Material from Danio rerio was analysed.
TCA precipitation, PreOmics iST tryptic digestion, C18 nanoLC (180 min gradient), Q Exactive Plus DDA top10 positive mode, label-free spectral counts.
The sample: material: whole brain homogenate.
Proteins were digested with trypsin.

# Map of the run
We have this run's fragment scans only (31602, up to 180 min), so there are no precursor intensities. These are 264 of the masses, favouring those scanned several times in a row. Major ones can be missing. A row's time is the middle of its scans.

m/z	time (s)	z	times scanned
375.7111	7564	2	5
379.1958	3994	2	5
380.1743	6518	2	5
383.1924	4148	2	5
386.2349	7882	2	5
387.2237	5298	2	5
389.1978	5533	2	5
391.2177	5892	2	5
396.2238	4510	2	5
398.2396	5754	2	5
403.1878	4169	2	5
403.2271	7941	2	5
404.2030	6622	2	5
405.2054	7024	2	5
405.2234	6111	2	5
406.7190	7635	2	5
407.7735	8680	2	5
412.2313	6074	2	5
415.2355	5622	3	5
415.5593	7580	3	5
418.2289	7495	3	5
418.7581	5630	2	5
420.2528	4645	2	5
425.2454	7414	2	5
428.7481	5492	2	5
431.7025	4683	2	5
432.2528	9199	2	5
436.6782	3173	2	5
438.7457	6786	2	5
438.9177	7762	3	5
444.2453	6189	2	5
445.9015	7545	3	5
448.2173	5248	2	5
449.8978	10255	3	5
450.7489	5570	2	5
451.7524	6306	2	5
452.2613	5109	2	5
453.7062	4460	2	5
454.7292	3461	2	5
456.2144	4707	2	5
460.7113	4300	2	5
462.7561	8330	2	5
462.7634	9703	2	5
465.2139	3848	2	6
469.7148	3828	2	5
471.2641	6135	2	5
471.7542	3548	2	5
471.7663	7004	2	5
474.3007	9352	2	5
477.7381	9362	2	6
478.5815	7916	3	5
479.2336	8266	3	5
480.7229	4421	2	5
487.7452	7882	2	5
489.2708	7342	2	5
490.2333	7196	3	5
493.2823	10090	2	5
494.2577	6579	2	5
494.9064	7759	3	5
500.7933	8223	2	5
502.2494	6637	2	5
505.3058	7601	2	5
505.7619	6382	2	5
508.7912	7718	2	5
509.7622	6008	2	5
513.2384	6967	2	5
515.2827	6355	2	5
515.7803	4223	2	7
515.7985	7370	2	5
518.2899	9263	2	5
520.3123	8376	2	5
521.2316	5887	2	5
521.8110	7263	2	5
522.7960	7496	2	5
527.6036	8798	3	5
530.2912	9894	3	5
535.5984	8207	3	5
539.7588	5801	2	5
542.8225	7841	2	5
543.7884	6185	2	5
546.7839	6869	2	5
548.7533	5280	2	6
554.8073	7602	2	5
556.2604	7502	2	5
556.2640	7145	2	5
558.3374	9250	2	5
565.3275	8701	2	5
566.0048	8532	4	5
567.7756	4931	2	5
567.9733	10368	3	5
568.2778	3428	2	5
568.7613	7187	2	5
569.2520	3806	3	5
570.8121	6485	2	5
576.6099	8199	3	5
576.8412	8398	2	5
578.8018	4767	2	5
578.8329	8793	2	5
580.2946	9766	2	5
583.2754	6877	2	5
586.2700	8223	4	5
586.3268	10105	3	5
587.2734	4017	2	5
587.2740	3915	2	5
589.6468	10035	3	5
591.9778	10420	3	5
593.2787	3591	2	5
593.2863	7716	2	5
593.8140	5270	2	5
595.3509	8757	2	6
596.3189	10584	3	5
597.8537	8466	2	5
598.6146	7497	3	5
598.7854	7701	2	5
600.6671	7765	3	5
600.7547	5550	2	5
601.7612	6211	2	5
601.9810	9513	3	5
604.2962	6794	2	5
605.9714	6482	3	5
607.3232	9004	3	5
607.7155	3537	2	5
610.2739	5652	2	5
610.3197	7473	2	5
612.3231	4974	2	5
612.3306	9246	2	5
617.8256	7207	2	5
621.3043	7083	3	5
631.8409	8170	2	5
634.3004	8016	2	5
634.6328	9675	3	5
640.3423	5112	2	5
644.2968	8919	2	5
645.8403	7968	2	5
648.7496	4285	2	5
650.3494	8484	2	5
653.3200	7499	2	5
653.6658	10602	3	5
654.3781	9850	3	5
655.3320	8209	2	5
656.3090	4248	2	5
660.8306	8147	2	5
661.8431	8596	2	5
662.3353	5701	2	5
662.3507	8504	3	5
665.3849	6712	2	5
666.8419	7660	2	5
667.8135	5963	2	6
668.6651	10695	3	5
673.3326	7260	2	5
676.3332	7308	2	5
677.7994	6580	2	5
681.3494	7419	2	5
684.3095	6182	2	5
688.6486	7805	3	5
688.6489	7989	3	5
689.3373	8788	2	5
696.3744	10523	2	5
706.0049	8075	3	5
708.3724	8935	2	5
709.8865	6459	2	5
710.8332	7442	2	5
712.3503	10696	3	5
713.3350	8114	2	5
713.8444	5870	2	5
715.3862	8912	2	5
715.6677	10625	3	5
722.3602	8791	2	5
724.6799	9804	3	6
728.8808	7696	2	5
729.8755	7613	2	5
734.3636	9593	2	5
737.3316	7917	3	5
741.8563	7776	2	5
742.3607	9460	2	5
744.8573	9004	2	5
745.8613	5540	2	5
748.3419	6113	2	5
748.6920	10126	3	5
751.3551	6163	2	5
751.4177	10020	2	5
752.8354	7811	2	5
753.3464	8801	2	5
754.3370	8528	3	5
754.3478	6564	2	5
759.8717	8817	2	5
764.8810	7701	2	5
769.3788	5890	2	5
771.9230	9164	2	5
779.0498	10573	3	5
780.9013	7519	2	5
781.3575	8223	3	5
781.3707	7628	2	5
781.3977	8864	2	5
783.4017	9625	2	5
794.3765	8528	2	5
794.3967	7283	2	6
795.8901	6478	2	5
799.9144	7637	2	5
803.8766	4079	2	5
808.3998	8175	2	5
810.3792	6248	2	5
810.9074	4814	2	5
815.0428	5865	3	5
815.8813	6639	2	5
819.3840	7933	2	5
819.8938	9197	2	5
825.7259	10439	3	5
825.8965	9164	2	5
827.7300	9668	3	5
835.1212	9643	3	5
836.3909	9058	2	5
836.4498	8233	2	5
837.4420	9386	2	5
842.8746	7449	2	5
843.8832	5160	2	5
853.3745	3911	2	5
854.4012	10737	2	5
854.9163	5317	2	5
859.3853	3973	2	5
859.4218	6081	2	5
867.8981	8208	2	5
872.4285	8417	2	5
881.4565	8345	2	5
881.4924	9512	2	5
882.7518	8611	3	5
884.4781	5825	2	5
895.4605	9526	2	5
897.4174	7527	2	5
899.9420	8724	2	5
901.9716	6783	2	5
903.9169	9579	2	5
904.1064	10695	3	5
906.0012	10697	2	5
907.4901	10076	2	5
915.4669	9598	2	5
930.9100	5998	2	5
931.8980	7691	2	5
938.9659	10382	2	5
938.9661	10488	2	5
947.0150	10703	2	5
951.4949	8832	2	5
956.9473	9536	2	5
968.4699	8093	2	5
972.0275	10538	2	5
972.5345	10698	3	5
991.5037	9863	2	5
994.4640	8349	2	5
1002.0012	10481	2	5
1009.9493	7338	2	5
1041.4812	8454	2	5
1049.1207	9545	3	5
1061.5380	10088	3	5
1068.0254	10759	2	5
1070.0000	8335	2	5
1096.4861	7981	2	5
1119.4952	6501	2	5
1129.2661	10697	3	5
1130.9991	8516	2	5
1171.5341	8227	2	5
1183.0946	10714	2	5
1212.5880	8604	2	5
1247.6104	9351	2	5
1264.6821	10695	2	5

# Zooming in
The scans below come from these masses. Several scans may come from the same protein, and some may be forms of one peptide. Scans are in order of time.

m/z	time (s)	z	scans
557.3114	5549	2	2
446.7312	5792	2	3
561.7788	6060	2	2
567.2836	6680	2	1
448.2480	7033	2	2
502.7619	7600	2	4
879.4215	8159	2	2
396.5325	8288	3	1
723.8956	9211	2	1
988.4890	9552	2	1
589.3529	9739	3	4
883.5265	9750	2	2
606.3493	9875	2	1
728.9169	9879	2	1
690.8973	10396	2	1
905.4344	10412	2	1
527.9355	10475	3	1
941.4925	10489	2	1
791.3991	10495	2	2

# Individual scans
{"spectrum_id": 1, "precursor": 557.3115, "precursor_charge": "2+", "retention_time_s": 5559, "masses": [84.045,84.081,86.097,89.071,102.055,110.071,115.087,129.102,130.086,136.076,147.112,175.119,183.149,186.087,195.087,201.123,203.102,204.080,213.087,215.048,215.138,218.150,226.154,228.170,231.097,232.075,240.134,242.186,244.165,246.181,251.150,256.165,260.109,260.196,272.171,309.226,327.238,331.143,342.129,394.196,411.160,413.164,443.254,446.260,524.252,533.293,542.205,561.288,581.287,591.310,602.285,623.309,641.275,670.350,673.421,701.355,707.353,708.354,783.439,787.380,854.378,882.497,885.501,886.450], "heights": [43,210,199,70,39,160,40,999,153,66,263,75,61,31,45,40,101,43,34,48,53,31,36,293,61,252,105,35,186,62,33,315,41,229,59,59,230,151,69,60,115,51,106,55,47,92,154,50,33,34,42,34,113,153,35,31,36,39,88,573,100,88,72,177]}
Identified fragments: 147.112 is y1+ +K | 246.181 is y2+ +V | 446.260 is y4+ +AE | 561.288 is y5+ +D | 787.380 is y7+ +PE | 394.196 is y7++ | 886.450 is y8+ +V | 228.170 is b2+ +VK | 327.238 is b3+ +V | 129.102 is y1-H2O+ | 130.086 is y1-NH3+ | 309.226 is b3-H2O+ | 342.129 is int. PED | 413.164 is int. PEDA | 542.205 is int. PEDAE | 641.275 is int. PEDAEV | 84.045 is immonium E-H2O | 84.081 is immonium K-NH3 | 102.055 is immonium E
Suggested sequence: VKVPEDAEVK (confident, 99%)
From: Solute carrier family 3 member 2a (slc3a2a, F1QSI9)
Looks chimeric with: AC[+57.0215]VIHGTDLK, 2+, precursor 557.29. Ions: 232.075 is b2+ | 260.196 is y2+ | 331.143 is b3+ | 533.293 is y5+ | 581.287 is b5+ | 670.350 is y6+ | 783.439 is y7+ | 854.378 is b8+ | 882.497 is y8+

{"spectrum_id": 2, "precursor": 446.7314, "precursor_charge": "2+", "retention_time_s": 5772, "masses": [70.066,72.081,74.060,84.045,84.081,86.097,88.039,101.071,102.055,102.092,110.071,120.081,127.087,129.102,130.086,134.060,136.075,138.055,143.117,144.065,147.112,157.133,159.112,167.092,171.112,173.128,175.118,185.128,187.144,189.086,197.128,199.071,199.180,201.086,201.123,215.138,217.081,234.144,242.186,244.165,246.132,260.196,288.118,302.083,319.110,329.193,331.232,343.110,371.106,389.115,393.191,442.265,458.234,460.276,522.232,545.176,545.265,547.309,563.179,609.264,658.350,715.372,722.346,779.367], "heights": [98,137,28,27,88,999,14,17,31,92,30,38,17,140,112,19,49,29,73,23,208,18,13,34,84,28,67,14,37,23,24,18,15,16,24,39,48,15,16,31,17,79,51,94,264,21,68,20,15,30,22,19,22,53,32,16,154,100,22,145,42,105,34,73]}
Identified fragments: 175.118 is y1+ +R | 393.191 is y3+ +M[+15.9949]A | 522.232 is y4+ +E | 609.264 is y5+ +S | 722.346 is y6+ +L | 779.367 is y7+ +G | 171.112 is b2+ +LG | 329.193 is y3-CH4SO+ | 458.234 is y4-CH4SO+ | 545.265 is y5-CH4SO+ | 658.350 is y6-CH4SO+ | 715.372 is y7-CH4SO+ | 143.117 is a2+ | 84.045 is immonium E-H2O | 86.097 is immonium L/I | 102.055 is immonium E
Suggested sequence: LGLSEM[+15.9949]AR (confident, 99%)
From: Calretinin (calb2a, Q6PC44)

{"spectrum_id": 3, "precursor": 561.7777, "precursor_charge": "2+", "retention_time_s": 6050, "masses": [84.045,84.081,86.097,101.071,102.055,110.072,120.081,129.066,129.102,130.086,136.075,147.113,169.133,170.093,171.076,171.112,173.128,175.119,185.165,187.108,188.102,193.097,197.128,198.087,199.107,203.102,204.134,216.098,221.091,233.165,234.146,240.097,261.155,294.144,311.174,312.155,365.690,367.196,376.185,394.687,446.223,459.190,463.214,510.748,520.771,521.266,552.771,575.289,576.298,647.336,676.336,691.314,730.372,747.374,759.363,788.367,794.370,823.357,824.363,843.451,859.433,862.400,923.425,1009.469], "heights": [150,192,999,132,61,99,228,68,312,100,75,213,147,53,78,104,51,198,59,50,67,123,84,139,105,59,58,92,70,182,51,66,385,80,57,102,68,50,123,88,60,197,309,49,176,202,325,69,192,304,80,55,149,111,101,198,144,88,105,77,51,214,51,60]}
Identified fragments: 147.113 is y1+ +K | 204.134 is y2+ +G | 261.155 is y3+ +G | 376.185 is y4+ +D | 463.214 is y5+ +S | 576.298 is y6+ +L | 647.336 is y7+ +A | 794.370 is y8+ +M[+15.9949] | 216.098 is b2+ +QS | 747.374 is b7+ | 862.400 is b8+ +D | 129.102 is y1-H2O+ | 130.086 is y1-NH3+ | 187.108 is y2-NH3+ | 730.372 is y8-CH4SO+ | 843.451 is y9-CH4SO+ | 198.087 is b2-H2O+ | 311.174 is b3-H2O+ | 312.155 is b3-NH3+ | 459.190 is b4-NH3+ | 101.071 is a1+ | 188.102 is a2+ | 552.771 is p-H2O++ | 84.045 is immonium Q-NH3 | 84.081 is immonium K-NH3 | 86.097 is immonium L/I
Suggested sequence: QSIM[+15.9949]ALSDGGK (confident, 99%)
From: Calretinin (calb2a, Q6PC44)

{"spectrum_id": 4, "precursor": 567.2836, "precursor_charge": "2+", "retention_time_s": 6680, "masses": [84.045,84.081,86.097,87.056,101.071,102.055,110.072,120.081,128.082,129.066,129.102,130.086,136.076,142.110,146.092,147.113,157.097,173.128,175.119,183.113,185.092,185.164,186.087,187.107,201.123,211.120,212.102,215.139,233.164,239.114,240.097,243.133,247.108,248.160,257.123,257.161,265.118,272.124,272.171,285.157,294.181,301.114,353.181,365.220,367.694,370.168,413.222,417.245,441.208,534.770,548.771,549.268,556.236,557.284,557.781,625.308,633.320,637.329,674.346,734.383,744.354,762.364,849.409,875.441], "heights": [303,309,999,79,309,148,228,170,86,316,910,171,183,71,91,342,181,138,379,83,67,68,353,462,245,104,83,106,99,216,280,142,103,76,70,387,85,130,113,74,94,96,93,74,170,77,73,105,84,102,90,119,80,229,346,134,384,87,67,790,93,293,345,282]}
Identified fragments: 147.113 is y1+ +K | 294.181 is y2+ +F | 365.220 is y3+ +A | 637.329 is y6+ +SNA | 734.383 is y7+ +P | 367.694 is y7++ | 849.409 is y8+ +D | 129.066 is b2+ +GA | 186.087 is b3+ +G | 285.157 is b4+ +V | 129.102 is y1-H2O+ | 130.086 is y1-NH3+ | 101.071 is a2+ | 257.161 is a4+ | 257.123 is int. NAA | 272.124 is int. GVD | 441.208 is int. PSNAA | 84.081 is immonium K-NH3 | 87.056 is immonium N | 120.081 is immonium F
Suggested sequence: GAGVDPSNAAFK (confident, 99%)
From: Calretinin (calb2a, Q6PC44)

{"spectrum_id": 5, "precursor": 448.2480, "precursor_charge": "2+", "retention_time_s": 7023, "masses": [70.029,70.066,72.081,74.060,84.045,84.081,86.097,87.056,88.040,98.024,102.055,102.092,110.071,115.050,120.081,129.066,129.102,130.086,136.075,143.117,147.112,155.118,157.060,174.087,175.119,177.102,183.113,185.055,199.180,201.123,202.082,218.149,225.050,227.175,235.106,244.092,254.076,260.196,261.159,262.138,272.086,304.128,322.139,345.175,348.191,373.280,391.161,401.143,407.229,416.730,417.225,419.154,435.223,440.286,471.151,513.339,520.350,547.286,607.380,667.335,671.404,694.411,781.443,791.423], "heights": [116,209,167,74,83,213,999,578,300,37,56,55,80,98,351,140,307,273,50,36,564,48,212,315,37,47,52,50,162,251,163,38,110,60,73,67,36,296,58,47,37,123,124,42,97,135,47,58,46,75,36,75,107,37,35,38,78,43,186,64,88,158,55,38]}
Identified fragments: 147.112 is y1+ +K | 260.196 is y2+ +I | 373.280 is y3+ +L | 520.350 is y4+ +F | 607.380 is y5+ +S | 694.411 is y6+ +S | 781.443 is y7+ +S | 202.082 is b2+ +NS | 129.102 is y1-H2O+ | 130.086 is y1-NH3+ | 185.055 is b2-NH3+ | 272.086 is b3-NH3+ | 87.056 is a1+ | 174.087 is a2+ | 199.180 is int. LI-CO | 227.175 is int. LI | 235.106 is int. SF | 261.159 is int. FL | 304.128 is int. SSF-H2O | 322.139 is int. SSF | 348.191 is int. SFL | 435.223 is int. SSFL | 84.081 is immonium K-NH3 | 86.097 is immonium L/I | 120.081 is immonium F
Suggested sequence: NSSSFLIK (confident, 99%)
From: Large ribosomal subunit protein eL28 (rpl28, A0A286YBP4)

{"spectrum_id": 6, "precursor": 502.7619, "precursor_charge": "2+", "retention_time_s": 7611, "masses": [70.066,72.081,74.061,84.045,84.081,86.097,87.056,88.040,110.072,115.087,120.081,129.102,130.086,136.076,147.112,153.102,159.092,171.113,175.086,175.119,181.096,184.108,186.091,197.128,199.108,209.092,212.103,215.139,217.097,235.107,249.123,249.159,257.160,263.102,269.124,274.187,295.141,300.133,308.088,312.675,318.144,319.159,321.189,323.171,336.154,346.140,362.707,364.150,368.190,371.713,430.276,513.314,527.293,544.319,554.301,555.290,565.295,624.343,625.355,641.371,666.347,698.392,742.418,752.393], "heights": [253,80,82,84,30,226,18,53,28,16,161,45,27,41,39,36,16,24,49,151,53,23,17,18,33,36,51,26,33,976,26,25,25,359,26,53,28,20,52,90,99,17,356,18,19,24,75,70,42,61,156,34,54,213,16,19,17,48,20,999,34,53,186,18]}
Identified fragments: 175.119 is y1+ +R | 274.187 is y2+ +V | 430.276 is y4+ +GV | 544.319 is y5+ +N | 641.371 is y6+ +P | 321.189 is y6++ | 742.418 is y7+ +T | 371.713 is y7++ | 263.102 is b2+ +DF | 364.150 is b3+ +T | 257.160 is y2-NH3+ | 527.293 is y5-NH3+ | 624.343 is y6-NH3+ | 312.675 is y6-NH3++ | 362.707 is y7-H2O++ | 346.140 is b3-H2O+ | 88.040 is a1+ | 235.107 is a2+ | 336.154 is a3+ | 171.113 is int. TP-CO | 181.096 is int. TP-H2O | 184.108 is int. PN-CO | 199.108 is int. TP | 212.103 is int. PN | 249.123 is int. FT | 269.124 is int. PNG | 368.190 is int. PNGV | 70.066 is immonium P | 72.081 is immonium V | 74.061 is immonium T | 87.056 is immonium N | 120.081 is immonium F
Suggested sequence: DFTPNGVVR (confident, 99%)
From: ATP synthase membrane subunit f (atp5mf, F6P873)

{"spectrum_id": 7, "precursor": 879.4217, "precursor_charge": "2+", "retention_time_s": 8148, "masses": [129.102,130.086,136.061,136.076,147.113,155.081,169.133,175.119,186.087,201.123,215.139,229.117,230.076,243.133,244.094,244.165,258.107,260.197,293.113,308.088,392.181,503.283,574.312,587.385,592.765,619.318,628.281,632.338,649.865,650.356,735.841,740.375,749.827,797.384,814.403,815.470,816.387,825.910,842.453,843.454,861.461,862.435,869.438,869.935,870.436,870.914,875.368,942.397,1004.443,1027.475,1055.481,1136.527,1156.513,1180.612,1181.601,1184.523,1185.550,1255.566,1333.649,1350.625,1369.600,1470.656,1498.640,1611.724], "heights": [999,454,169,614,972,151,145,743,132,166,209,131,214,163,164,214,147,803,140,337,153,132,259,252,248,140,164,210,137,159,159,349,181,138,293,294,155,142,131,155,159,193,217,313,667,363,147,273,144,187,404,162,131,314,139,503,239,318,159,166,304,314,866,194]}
Identified fragments: 147.113 is y1+ +K | 260.197 is y2+ +L | 503.283 is y4+ +NE | 574.312 is y5+ +A | 632.338 is y11++ | 740.375 is y13++ +TD | 942.397 is b8+ | 1055.481 is b9+ +I | 1184.523 is b10+ +E | 592.765 is b10++ | 1255.566 is b11+ +A | 628.281 is b11++ | 1369.600 is b12+ +N | 1498.640 is b13+ +E | 749.827 is b13++ | 1611.724 is b14+ +L | 129.102 is y1-H2O+ | 130.086 is y1-NH3+ | 1470.656 is a13+ | 870.914 is p-NH3++ | 186.087 is int. AN | 215.139 is int. IE-CO | 243.133 is int. IE | 244.094 is int. NE | 136.076 is immonium Y
Suggested sequence: YDTDRSGFIEANELK (confident, 99%)
From: Calretinin (calb2a, Q6PC44)

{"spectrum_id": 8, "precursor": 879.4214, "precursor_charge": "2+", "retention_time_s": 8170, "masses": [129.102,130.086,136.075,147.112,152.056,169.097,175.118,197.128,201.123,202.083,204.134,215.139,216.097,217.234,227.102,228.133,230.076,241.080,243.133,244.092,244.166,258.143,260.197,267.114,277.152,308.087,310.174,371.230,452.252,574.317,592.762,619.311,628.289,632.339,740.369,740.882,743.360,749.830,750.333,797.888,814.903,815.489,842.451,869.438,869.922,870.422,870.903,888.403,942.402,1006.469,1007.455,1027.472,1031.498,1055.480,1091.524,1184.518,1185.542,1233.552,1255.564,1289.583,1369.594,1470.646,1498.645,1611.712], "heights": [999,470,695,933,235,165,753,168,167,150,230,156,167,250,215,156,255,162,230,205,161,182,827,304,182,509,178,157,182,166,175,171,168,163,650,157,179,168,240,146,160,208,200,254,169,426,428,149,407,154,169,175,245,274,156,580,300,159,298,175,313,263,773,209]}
The same precursor as scan 7 and at about the same time. Recurring here: that scan's b13+, b13++, b14+, y1+, y2+, y5+, y11++ and y13++.
Identified fragments: 147.112 is y1+ +K | 260.197 is y2+ +L | 574.317 is y5+ +ANE | 632.339 is y11++ | 740.369 is y13++ +TD | 797.888 is y14++ +D | 942.402 is b8+ | 1055.480 is b9+ +I | 1184.518 is b10+ +E | 592.762 is b10++ | 1255.564 is b11+ +A | 628.289 is b11++ | 1369.594 is b12+ +N | 1498.645 is b13+ +E | 749.830 is b13++ | 1611.712 is b14+ +L | 129.102 is y1-H2O+ | 130.086 is y1-NH3+ | 371.230 is y3-H2O+ | 1470.646 is a13+ | 870.422 is p-H2O++ | 870.903 is p-NH3++ | 215.139 is int. IE-CO | 216.097 is int. NE-CO | 243.133 is int. IE | 244.092 is int. NE | 136.075 is immonium Y | 750.333 is b13++ M+1
Suggested sequence: YDTDRSGFIEANELK (confident, 99%)
From: Calretinin (calb2a, Q6PC44)

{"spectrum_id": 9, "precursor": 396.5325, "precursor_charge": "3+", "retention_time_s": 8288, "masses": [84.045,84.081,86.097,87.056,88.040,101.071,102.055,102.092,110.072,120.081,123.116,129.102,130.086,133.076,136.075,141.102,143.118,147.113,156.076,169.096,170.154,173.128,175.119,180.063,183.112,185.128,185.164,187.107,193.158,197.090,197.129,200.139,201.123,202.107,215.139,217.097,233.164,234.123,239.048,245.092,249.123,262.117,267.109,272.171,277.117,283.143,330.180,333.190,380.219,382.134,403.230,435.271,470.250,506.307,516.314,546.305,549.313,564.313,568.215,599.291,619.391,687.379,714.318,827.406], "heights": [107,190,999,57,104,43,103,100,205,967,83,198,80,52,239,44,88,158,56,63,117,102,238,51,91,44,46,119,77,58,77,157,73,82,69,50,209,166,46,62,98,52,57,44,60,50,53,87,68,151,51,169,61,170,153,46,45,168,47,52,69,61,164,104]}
Identified fragments: 147.113 is y1+ +K | 333.190 is y2+ +W | 470.250 is y3+ +H | 599.291 is y4+ +E | 714.318 is y5+ +D | 827.406 is y6+ +I | 129.102 is y1-H2O+ | 130.086 is y1-NH3+ | 197.090 is b2-NH3+ | 382.134 is int. DEH | 568.215 is int. DEHW | 84.045 is immonium E-H2O | 84.081 is immonium K-NH3 | 86.097 is immonium L/I | 87.056 is immonium N | 88.040 is immonium D | 102.055 is immonium E | 110.072 is immonium H | 120.081 is immonium F
Suggested sequence: VNFIDEHWK (confident, 99%)
From: Apoptosis-associated speck-like protein containing a CARD (pycard, A0A8M1PC53)

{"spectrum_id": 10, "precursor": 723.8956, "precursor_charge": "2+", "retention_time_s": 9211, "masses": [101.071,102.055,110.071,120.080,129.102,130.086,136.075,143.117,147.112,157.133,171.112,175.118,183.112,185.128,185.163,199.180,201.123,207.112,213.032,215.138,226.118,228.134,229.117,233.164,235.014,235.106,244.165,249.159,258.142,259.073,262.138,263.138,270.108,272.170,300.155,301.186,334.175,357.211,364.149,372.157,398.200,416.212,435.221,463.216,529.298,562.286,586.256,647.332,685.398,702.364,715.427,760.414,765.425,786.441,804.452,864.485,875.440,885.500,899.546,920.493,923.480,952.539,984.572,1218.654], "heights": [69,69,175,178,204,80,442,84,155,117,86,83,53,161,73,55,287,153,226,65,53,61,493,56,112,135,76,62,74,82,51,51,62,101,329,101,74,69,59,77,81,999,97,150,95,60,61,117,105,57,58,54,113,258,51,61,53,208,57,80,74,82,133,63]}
Identified fragments: 147.112 is y1+ +K | 262.138 is y2+ +D | 416.212 is y4+ +PG | 529.298 is y5+ +I | 786.441 is y8+ +TGV | 885.500 is y9+ +V | 984.572 is y10+ +V | 1218.654 is y12+ +AY | 229.117 is b2+ +VE | 300.155 is b3+ +A | 463.216 is b4+ +Y | 562.286 is b5+ +V | 129.102 is y1-H2O+ | 130.086 is y1-NH3+ | 398.200 is y4-H2O+ | 201.123 is a2+ | 435.221 is a4+ | 207.112 is int. AY-CO | 235.106 is int. AY | 258.142 is int. VTG | 263.138 is int. YV | 270.108 is int. PGD | 334.175 is int. AYV | 357.211 is int. VVTG | 364.149 is int. EAY | 102.055 is immonium E | 136.075 is immonium Y
Suggested sequence: VEAYVVTGVIPGDK (confident, 99%)
From: Si:ch211-133n4.4 (si:ch211-133n4.4, Q08BC3)

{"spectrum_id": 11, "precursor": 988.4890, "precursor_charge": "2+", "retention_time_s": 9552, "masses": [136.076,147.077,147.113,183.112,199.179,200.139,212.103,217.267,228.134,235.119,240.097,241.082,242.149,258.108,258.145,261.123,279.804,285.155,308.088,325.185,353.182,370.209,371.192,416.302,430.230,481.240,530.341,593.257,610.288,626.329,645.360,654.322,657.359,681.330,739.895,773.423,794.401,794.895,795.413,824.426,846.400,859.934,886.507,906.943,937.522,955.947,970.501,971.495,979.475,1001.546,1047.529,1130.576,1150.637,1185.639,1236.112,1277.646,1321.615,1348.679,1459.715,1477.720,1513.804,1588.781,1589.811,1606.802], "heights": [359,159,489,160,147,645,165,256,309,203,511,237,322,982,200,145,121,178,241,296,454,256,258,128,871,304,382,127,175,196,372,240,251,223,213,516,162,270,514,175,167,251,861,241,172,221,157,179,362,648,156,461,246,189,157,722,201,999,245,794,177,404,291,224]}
Identified fragments: 147.113 is y1+ +K | 416.302 is y3+ +LR | 530.341 is y4+ +N | 645.360 is y5+ +D | 773.423 is y7+ +GA | 886.507 is y8+ +L | 1001.546 is y9+ +D | 1130.576 is y10+ +E | 1277.646 is y11+ +F | 1348.679 is y12+ +A | 1477.720 is y13+ +E | 859.934 is y15++ +LQ | 258.108 is b2+ +EQ | 371.192 is b3+ +L | 846.400 is b7+ | 1459.715 is y13-H2O+ | 794.401 is y14-H2O++ | 240.097 is b2-H2O+ | 241.082 is b2-NH3+ | 353.182 is b3-H2O+ | 481.240 is b4-H2O+ | 610.288 is b5-H2O+ | 979.475 is p-H2O++ | 200.139 is int. NL-CO | 228.134 is int. NL | 242.149 is int. QL | 370.209 is int. QLQ
Suggested sequence: EQLQEAFEDLGADNLRK (confident, 99%)
From: Apoptosis-associated speck-like protein containing a CARD (pycard, A0A8M1PC53)

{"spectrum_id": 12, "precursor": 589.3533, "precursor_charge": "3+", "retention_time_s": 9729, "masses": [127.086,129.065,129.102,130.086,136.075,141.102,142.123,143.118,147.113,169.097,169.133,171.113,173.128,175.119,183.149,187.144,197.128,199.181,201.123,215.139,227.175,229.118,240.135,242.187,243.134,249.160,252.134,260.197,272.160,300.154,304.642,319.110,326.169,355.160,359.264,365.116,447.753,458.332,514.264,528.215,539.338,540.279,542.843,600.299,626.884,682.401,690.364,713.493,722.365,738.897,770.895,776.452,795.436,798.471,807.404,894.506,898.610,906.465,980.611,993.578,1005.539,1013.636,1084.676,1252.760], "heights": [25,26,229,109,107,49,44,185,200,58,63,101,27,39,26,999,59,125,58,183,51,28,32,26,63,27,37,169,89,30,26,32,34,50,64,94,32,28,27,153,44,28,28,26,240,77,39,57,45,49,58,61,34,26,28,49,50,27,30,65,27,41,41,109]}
Identified fragments: 147.113 is y1+ +K | 260.197 is y2+ +L | 359.264 is y3+ +V | 458.332 is y4+ +V | 713.493 is y7+ +GVV | 898.610 is y9+ +GK | 1013.636 is y10+ +D | 1084.676 is y11+ +A | 542.843 is y11++ | 1252.760 is y13+ +PA | 626.884 is y13++ | 776.452 is y16++ +GIE | 215.139 is b2+ +TI | 272.160 is b3+ +G | 129.102 is y1-H2O+ | 130.086 is y1-NH3+ | 242.187 is y2-H2O+ | 682.401 is y14-H2O++ | 197.128 is b2-H2O+ | 187.144 is a2+ | 141.102 is int. PA-CO | 143.118 is int. IG-CO | 169.097 is int. PA | 171.113 is int. IG | 240.135 is int. PAA | 243.134 is int. IE | 300.154 is int. GIE | 355.160 is int. PAAD | 540.279 is int. PAADGK
Suggested sequence: TIGIEPAADGKGVVVVLK (confident, 99%)
From: Large ribosomal subunit protein eL28 (rpl28, A0A286YBP4)

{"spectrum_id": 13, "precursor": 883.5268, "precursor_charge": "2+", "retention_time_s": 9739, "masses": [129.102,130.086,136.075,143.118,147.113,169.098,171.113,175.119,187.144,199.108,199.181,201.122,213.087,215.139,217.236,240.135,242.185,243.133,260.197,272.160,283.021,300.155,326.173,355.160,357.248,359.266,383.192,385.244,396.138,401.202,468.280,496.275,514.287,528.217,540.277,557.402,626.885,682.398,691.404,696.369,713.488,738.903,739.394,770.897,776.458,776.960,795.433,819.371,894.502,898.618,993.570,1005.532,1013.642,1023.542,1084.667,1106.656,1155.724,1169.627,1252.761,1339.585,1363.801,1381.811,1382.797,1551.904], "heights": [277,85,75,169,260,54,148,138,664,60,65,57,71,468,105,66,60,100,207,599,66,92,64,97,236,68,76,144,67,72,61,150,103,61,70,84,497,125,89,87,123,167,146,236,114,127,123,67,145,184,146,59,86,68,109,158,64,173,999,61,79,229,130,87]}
The same neutral mass as scan 12, in a different charge state and at about the same time. Shared peaks include scan 12's y3+, y7+, y9+, y10+, y11+, y13+, y13++ and y16++.
Identified fragments: 147.113 is y1+ +K | 260.197 is y2+ +L | 359.266 is y3+ +V | 557.402 is y5+ +VV | 713.488 is y7+ +GV | 898.618 is y9+ +GK | 1013.642 is y10+ +D | 1084.667 is y11+ +A | 1155.724 is y12+ +A | 1252.761 is y13+ +P | 626.885 is y13++ | 1381.811 is y14+ +E | 691.404 is y14++ | 1551.904 is y16+ +GI | 776.458 is y16++ | 215.139 is b2+ +TI | 272.160 is b3+ +G | 385.244 is b4+ +I | 514.287 is b5+ +E | 129.102 is y1-H2O+ | 130.086 is y1-NH3+ | 242.185 is y2-H2O+ | 1363.801 is y14-H2O+ | 682.398 is y14-H2O++ | 496.275 is b5-H2O+ | 187.144 is a2+ | 357.248 is a4+ | 143.118 is int. IG-CO | 169.098 is int. PA | 171.113 is int. IG | 240.135 is int. PAA | 243.133 is int. IE | 300.155 is int. GIE | 355.160 is int. PAAD | 540.277 is int. PAADGK | 776.960 is y16++ M+1
Suggested sequence: TIGIEPAADGKGVVVVLK (confident, 99%)
From: Large ribosomal subunit protein eL28 (rpl28, A0A286YBP4)

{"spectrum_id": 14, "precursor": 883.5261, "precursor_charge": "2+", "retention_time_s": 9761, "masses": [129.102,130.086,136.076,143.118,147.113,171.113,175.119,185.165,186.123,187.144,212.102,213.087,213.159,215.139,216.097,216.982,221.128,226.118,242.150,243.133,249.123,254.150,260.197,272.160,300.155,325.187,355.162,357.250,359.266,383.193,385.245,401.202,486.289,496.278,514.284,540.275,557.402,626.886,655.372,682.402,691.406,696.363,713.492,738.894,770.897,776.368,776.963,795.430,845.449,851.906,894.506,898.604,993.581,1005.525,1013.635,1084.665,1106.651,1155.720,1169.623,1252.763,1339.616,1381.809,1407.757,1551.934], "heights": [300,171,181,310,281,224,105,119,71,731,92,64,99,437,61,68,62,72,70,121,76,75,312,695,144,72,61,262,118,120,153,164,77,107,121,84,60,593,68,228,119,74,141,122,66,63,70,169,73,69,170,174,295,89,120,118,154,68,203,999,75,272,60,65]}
Same neutral mass as scan 12, in a different charge state. The peaks in common include that scan's y2+, y3+, y7+, y9+, y10+, y11+, y13+ and y13++.
Identified fragments: 147.113 is y1+ +K | 260.197 is y2+ +L | 359.266 is y3+ +V | 557.402 is y5+ +VV | 713.492 is y7+ +GV | 898.604 is y9+ +GK | 1013.635 is y10+ +D | 1084.665 is y11+ +A | 1155.720 is y12+ +A | 1252.763 is y13+ +P | 626.886 is y13++ | 1381.809 is y14+ +E | 691.406 is y14++ | 215.139 is b2+ +TI | 272.160 is b3+ +G | 385.245 is b4+ +I | 514.284 is b5+ +E | 129.102 is y1-H2O+ | 130.086 is y1-NH3+ | 682.402 is y14-H2O++ | 254.150 is b3-H2O+ | 496.278 is b5-H2O+ | 187.144 is a2+ | 357.250 is a4+ | 486.289 is a5+ | 143.118 is int. IG-CO | 171.113 is int. IG | 185.165 is int. VL-CO | 186.123 is int. GK | 213.159 is int. VL | 243.133 is int. IE | 300.155 is int. GIE | 355.162 is int. PAAD | 540.275 is int. PAADGK
Suggested sequence: TIGIEPAADGKGVVVVLK (confident, 99%)
From: Large ribosomal subunit protein eL28 (rpl28, A0A286YBP4)

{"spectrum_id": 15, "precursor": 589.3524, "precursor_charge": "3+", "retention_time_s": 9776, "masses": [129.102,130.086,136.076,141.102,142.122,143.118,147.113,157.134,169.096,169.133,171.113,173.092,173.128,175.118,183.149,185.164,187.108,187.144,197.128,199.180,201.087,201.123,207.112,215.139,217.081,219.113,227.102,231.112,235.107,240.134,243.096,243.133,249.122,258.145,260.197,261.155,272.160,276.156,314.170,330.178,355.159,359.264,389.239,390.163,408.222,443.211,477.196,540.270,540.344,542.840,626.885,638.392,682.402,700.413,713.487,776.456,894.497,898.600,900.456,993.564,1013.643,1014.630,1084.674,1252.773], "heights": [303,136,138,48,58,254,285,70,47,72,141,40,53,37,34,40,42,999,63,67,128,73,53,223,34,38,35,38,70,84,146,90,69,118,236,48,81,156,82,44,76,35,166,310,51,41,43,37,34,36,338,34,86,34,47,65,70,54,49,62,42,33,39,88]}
Same neutral mass as scan 14, at another charge and at about the same time. Shared peaks include that scan's y2+, y3+, y7+, y9+, y10+, y11+, y13+ and y13++.
Identified fragments: 147.113 is y1+ +K | 260.197 is y2+ +L | 359.264 is y3+ +V | 713.487 is y7+ | 898.600 is y9+ +GK | 1013.643 is y10+ +D | 1084.674 is y11+ +A | 542.840 is y11++ | 1252.773 is y13+ +PA | 626.885 is y13++ | 776.456 is y16++ +GIE | 215.139 is b2+ +TI | 272.160 is b3+ +G | 129.102 is y1-H2O+ | 130.086 is y1-NH3+ | 682.402 is y14-H2O++ | 197.128 is b2-H2O+ | 187.144 is a2+ | 141.102 is int. PA-CO | 143.118 is int. IG-CO | 169.096 is int. PA | 171.113 is int. IG | 227.102 is int. EP | 240.134 is int. PAA | 243.133 is int. IE | 355.159 is int. PAAD
Suggested sequence: TIGIEPAADGKGVVVVLK (confident, 99%)
From: Large ribosomal subunit protein eL28 (rpl28, A0A286YBP4)

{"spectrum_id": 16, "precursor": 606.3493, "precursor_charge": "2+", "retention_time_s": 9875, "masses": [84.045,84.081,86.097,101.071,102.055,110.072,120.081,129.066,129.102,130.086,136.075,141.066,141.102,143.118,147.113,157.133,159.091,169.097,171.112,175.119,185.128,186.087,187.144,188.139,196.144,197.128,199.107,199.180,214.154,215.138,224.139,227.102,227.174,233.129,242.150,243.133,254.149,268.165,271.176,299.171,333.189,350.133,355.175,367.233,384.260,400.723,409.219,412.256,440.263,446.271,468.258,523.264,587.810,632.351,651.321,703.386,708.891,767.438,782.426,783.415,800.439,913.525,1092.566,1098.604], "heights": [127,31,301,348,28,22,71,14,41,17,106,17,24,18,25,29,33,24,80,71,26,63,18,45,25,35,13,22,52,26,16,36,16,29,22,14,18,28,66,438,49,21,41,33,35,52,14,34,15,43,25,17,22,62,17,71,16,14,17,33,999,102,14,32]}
Identified fragments: 175.119 is y1+ +R | 333.189 is y3+ +GT | 446.271 is y4+ +L | 632.351 is y5+ +W | 703.386 is y6+ +A | 800.439 is y7+ +P | 400.723 is y7++ | 913.525 is y8+ +L | 1098.604 is y10+ +GQ | 171.112 is b2+ +LG | 299.171 is b3+ +Q | 412.256 is b4+ +L | 782.426 is y7-H2O+ | 783.415 is y7-NH3+ | 143.118 is a2+ | 271.176 is a3+ | 384.260 is a4+ | 141.102 is int. PA-CO | 169.097 is int. PA | 186.087 is int. GQ | 214.154 is int. QL-CO | 242.150 is int. QL | 355.175 is int. PAW | 468.258 is int. LPAW | 84.045 is immonium Q-NH3 | 86.097 is immonium L/I | 101.071 is immonium Q | 159.091 is immonium W
Suggested sequence: LGQLPAWLGTR (confident, 99%)
From: ATP synthase membrane subunit f (atp5mf, F6P873)
Looks chimeric with: ADYAQLLEDM[+15.9949]QNSFR, 3+, precursor 606.28. Ions: 350.133 is b3+ | 409.219 is y3+ | 523.264 is y4+ | 651.321 is y5+

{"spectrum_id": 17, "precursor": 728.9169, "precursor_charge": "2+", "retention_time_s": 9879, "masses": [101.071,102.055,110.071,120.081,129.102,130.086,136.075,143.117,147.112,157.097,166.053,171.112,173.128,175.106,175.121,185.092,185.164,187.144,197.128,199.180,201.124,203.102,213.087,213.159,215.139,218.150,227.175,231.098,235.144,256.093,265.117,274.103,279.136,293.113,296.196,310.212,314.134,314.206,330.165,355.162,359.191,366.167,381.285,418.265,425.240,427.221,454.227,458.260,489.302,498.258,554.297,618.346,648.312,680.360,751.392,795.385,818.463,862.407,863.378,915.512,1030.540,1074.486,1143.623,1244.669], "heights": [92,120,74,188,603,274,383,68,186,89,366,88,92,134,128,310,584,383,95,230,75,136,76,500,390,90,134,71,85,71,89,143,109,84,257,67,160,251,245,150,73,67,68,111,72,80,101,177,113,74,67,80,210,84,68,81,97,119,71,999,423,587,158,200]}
Identified fragments: 147.112 is y1+ +K | 218.150 is y2+ +A | 418.265 is y4+ +SI | 489.302 is y5+ +A | 618.346 is y6+ +E | 818.463 is y8+ +SL | 915.512 is y9+ +P | 458.260 is y9++ | 1030.540 is y10+ +D | 1143.623 is y11+ +L | 1244.669 is y12+ +T | 213.159 is b2+ +VL | 314.206 is b3+ +T | 129.102 is y1-H2O+ | 130.086 is y1-NH3+ | 201.124 is y2-NH3+ | 296.196 is b3-H2O+ | 185.164 is a2+ | 330.165 is int. TLD | 427.221 is int. TLDP | 498.258 is int. PSLEA | 102.055 is immonium E
Suggested sequence: VLTLDPSLEASIAK (confident, 99%)
From: peptidylprolyl isomerase (aip, Q90ZC5)

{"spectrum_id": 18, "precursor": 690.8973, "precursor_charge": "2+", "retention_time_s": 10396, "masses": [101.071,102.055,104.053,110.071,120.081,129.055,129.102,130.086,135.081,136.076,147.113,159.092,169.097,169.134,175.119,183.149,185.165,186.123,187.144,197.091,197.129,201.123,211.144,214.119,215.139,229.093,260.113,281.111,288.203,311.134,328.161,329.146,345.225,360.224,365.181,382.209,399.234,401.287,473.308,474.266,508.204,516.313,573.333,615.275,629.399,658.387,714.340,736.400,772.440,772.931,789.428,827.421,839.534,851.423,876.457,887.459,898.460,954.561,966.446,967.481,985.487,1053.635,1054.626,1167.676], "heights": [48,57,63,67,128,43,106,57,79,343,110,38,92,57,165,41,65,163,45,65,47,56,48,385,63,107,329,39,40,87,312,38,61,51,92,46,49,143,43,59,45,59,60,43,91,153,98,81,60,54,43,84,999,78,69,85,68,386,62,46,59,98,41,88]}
Identified fragments: 175.119 is y1+ +R | 288.203 is y2+ +L | 401.287 is y3+ +I | 516.313 is y4+ +D | 629.399 is y5+ +L | 839.534 is y7+ +PI | 954.561 is y8+ +D | 1053.635 is y9+ +V | 1167.676 is y10+ +N | 214.119 is b2+ +VN | 328.161 is b3+ +N | 197.091 is b2-NH3+ | 311.134 is b3-NH3+ | 186.123 is a2+ | 183.149 is int. PI-CO | 211.144 is int. PI | 229.093 is int. NN | 329.146 is int. NVD
Suggested sequence: VNNVDPILDILR (confident, 99%)
From: Apoptosis-associated speck-like protein containing a CARD (pycard, A0A8M1PC53)

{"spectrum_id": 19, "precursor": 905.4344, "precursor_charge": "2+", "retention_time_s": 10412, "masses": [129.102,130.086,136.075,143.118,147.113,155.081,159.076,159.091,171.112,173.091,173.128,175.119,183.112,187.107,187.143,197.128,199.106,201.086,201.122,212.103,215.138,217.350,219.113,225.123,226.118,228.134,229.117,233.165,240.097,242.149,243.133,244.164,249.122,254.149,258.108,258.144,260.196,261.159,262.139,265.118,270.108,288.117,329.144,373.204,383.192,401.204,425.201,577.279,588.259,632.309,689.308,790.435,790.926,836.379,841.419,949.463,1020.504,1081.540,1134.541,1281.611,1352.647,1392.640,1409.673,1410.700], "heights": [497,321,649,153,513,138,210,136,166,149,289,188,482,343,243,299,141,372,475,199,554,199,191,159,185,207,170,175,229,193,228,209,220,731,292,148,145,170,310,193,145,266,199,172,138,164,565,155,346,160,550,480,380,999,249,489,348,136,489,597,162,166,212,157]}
Identified fragments: 147.113 is y1+ +K | 262.139 is y2+ +D | 425.201 is y3+ +Y | 588.259 is y4+ +Y | 689.308 is y5+ +T | 836.379 is y6+ +F | 949.463 is y7+ +I | 1020.504 is y8+ +A | 1134.541 is y9+ +N | 1281.611 is y10+ +F | 1409.673 is y11+ +Q | 201.122 is b2+ +LS | 401.204 is b4+ +AE | 129.102 is y1-H2O+ | 130.086 is y1-NH3+ | 632.309 is y10-H2O++ | 1392.640 is y11-NH3+ | 183.112 is b2-H2O+ | 254.149 is b3-H2O+ | 383.192 is b4-H2O+ | 173.128 is a2+ | 244.164 is a3+ | 373.204 is a4+ | 159.076 is int. SA | 173.091 is int. AE-CO | 201.086 is int. AE | 233.165 is int. IF-CO | 240.097 is int. EQ-H2O | 249.122 is int. FT | 258.108 is int. EQ | 261.159 is int. IF | 265.118 is int. TY | 270.108 is int. SAE-H2O | 288.117 is int. SAE | 329.144 is int. AEQ | 136.075 is immonium Y
Suggested sequence: LSAEQFNAIFTYYDK (confident, 99%)
From: Calretinin (calb2a, Q6PC44)

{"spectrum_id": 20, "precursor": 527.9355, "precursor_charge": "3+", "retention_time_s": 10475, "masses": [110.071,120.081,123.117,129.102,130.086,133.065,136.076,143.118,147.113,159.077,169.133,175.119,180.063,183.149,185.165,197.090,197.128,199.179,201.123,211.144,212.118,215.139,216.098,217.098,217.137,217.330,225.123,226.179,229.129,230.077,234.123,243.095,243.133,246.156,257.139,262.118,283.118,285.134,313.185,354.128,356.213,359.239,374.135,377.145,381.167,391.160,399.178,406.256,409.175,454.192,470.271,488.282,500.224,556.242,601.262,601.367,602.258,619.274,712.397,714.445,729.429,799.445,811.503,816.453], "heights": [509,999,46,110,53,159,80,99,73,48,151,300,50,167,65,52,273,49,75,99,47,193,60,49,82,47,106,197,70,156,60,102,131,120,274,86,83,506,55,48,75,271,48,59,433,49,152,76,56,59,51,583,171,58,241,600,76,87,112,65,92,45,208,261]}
Identified fragments: 175.119 is y1+ +R | 246.156 is y2+ +A | 359.239 is y3+ +I | 488.282 is y4+ +E | 601.367 is y5+ +L | 729.429 is y6+ +Q | 816.453 is y7+ +S | 243.133 is b2+ +EL | 619.274 is b5+ +DNF | 229.129 is y2-NH3+ | 470.271 is y4-H2O+ | 712.397 is y6-NH3+ | 356.213 is y6-H2O++ | 225.123 is b2-H2O+ | 454.192 is b4-H2O+ | 601.262 is b5-H2O+ | 215.139 is a2+ | 216.098 is int. SQ | 230.077 is int. DN | 234.123 is int. NF-CO | 262.118 is int. NF | 377.145 is int. DNF | 120.081 is immonium F
Suggested sequence: ELDNFFSQLEIAR (confident, 99%)
From: Calretinin (calb2a, Q6PC44)

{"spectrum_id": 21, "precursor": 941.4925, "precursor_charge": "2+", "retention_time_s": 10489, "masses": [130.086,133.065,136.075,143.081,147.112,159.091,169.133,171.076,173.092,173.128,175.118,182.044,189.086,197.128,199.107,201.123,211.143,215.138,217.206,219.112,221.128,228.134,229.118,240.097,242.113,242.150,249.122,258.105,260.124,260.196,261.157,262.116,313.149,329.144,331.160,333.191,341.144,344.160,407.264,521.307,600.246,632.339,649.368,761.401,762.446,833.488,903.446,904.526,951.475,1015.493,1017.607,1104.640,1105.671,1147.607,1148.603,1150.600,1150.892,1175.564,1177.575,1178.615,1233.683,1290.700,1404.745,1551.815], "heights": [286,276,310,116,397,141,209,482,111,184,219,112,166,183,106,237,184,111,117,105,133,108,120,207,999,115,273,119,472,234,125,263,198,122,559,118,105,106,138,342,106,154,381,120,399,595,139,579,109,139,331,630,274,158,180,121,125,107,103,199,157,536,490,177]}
Identified fragments: 147.112 is y1+ +K | 260.196 is y2+ +L | 407.264 is y3+ +F | 521.307 is y4+ +N | 649.368 is y5+ +Q | 762.446 is y6+ +L | 833.488 is y7+ +A | 904.526 is y8+ +A | 1017.607 is y9+ +L | 1104.640 is y10+ +S | 1233.683 is y11+ +E | 1290.700 is y12+ +G | 1404.745 is y13+ +N | 1551.815 is y14+ +F | 189.086 is b2+ +ST | 260.124 is b3+ +A | 331.160 is b4+ +A | 130.086 is y1-NH3+ | 632.339 is y5-NH3+ | 171.076 is b2-H2O+ | 242.113 is b3-H2O+ | 313.149 is b4-H2O+ | 143.081 is int. AA | 173.092 is int. TA | 173.128 is int. SL-CO | 201.123 is int. SL | 219.112 is int. AF | 242.150 is int. LQ | 261.157 is int. FL | 262.116 is int. FN
Suggested sequence: STAAFNGESLAALQNFLK (confident, 99%)
From: Si:ch211-133n4.4 (si:ch211-133n4.4, Q08BC3)

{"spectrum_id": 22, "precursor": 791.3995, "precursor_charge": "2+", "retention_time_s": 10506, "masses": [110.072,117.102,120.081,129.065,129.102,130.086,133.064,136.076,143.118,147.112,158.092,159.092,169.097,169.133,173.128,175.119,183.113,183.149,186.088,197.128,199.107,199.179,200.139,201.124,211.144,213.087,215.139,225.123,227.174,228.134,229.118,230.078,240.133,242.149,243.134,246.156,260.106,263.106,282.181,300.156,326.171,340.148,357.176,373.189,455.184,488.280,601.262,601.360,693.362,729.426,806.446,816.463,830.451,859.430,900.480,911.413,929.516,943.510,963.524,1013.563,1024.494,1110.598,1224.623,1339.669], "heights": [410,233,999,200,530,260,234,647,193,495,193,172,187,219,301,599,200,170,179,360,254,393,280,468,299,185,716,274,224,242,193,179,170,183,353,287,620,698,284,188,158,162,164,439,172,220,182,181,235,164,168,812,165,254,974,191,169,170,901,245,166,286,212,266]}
Same neutral mass as scan 20, in a different charge state. Shared peaks include scan 20's b2+, y1+, y2+, y4+, y5+, y6+ and y7+.
Identified fragments: 175.119 is y1+ +R | 246.156 is y2+ +A | 488.280 is y4+ +EI | 601.360 is y5+ +L | 729.426 is y6+ +Q | 816.463 is y7+ +S | 963.524 is y8+ +F | 1110.598 is y9+ +F | 1224.623 is y10+ +N | 1339.669 is y11+ +D | 243.134 is b2+ +EL | 158.092 is y1-NH3+ | 225.123 is b2-H2O+ | 340.148 is b3-H2O+ | 455.184 is b4-NH3+ | 601.262 is b5-H2O+ | 215.139 is a2+ | 120.081 is immonium F
Suggested sequence: ELDNFFSQLEIAR (confident, 99%)
From: Calretinin (calb2a, Q6PC44)

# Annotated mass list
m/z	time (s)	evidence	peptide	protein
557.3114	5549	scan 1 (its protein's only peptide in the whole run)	VKVPEDAEVK	slc3a2a (rests on one peptide)
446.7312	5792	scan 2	LGLSEM[+15.9949]AR	calb2a
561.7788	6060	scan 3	QSIM[+15.9949]ALSDGGK	calb2a
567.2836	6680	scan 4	GAGVDPSNAAFK	calb2a
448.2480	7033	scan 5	NSSSFLIK	rpl28
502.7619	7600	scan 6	DFTPNGVVR	atp5mf
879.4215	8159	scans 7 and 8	YDTDRSGFIEANELK	calb2a
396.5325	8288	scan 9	VNFIDEHWK	pycard
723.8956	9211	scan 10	VEAYVVTGVIPGDK	si:ch211-133n4.4
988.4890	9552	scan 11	EQLQEAFEDLGADNLRK	pycard
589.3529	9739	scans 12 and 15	TIGIEPAADGKGVVVVLK	rpl28
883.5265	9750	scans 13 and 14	TIGIEPAADGKGVVVVLK	rpl28
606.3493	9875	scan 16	LGQLPAWLGTR	atp5mf
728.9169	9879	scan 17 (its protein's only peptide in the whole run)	VLTLDPSLEASIAK	aip (rests on one peptide)
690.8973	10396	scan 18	VNNVDPILDILR	pycard
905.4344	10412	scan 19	LSAEQFNAIFTYYDK	calb2a
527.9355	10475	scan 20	ELDNFFSQLEIAR	calb2a
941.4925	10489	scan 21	STAAFNGESLAALQNFLK	si:ch211-133n4.4
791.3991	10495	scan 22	ELDNFFSQLEIAR	calb2a

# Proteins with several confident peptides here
- Scans 2, 3, 4, 7, 8, 19, 20 and 22: 6 peptides of Calretinin (calb2a, Q6PC44). These scans cover residues 40-52, 54-65, 119-133, 171-178, 195-209 and 245-255 of its 271 residues.
- Scans 5, 12, 13, 14 and 15: 2 peptides of Large ribosomal subunit protein eL28 (rpl28, A0A286YBP4). These scans cover residues 26-33 and 62-79 of its 151 residues.
- Scans 6 and 16: 2 peptides of ATP synthase membrane subunit f (atp5mf, F6P873). These scans cover residues 18-37 of its 89 residues.
- Scans 9, 11 and 18: 3 peptides of Apoptosis-associated speck-like protein containing a CARD (pycard, A0A8M1PC53). These scans cover residues 7-23, 117-125 and 131-142 of its 203 residues.
- Scans 10 and 21: 2 peptides of Si:ch211-133n4.4 (si:ch211-133n4.4, Q08BC3). These scans cover residues 181-194 and 233-250 of its 266 residues.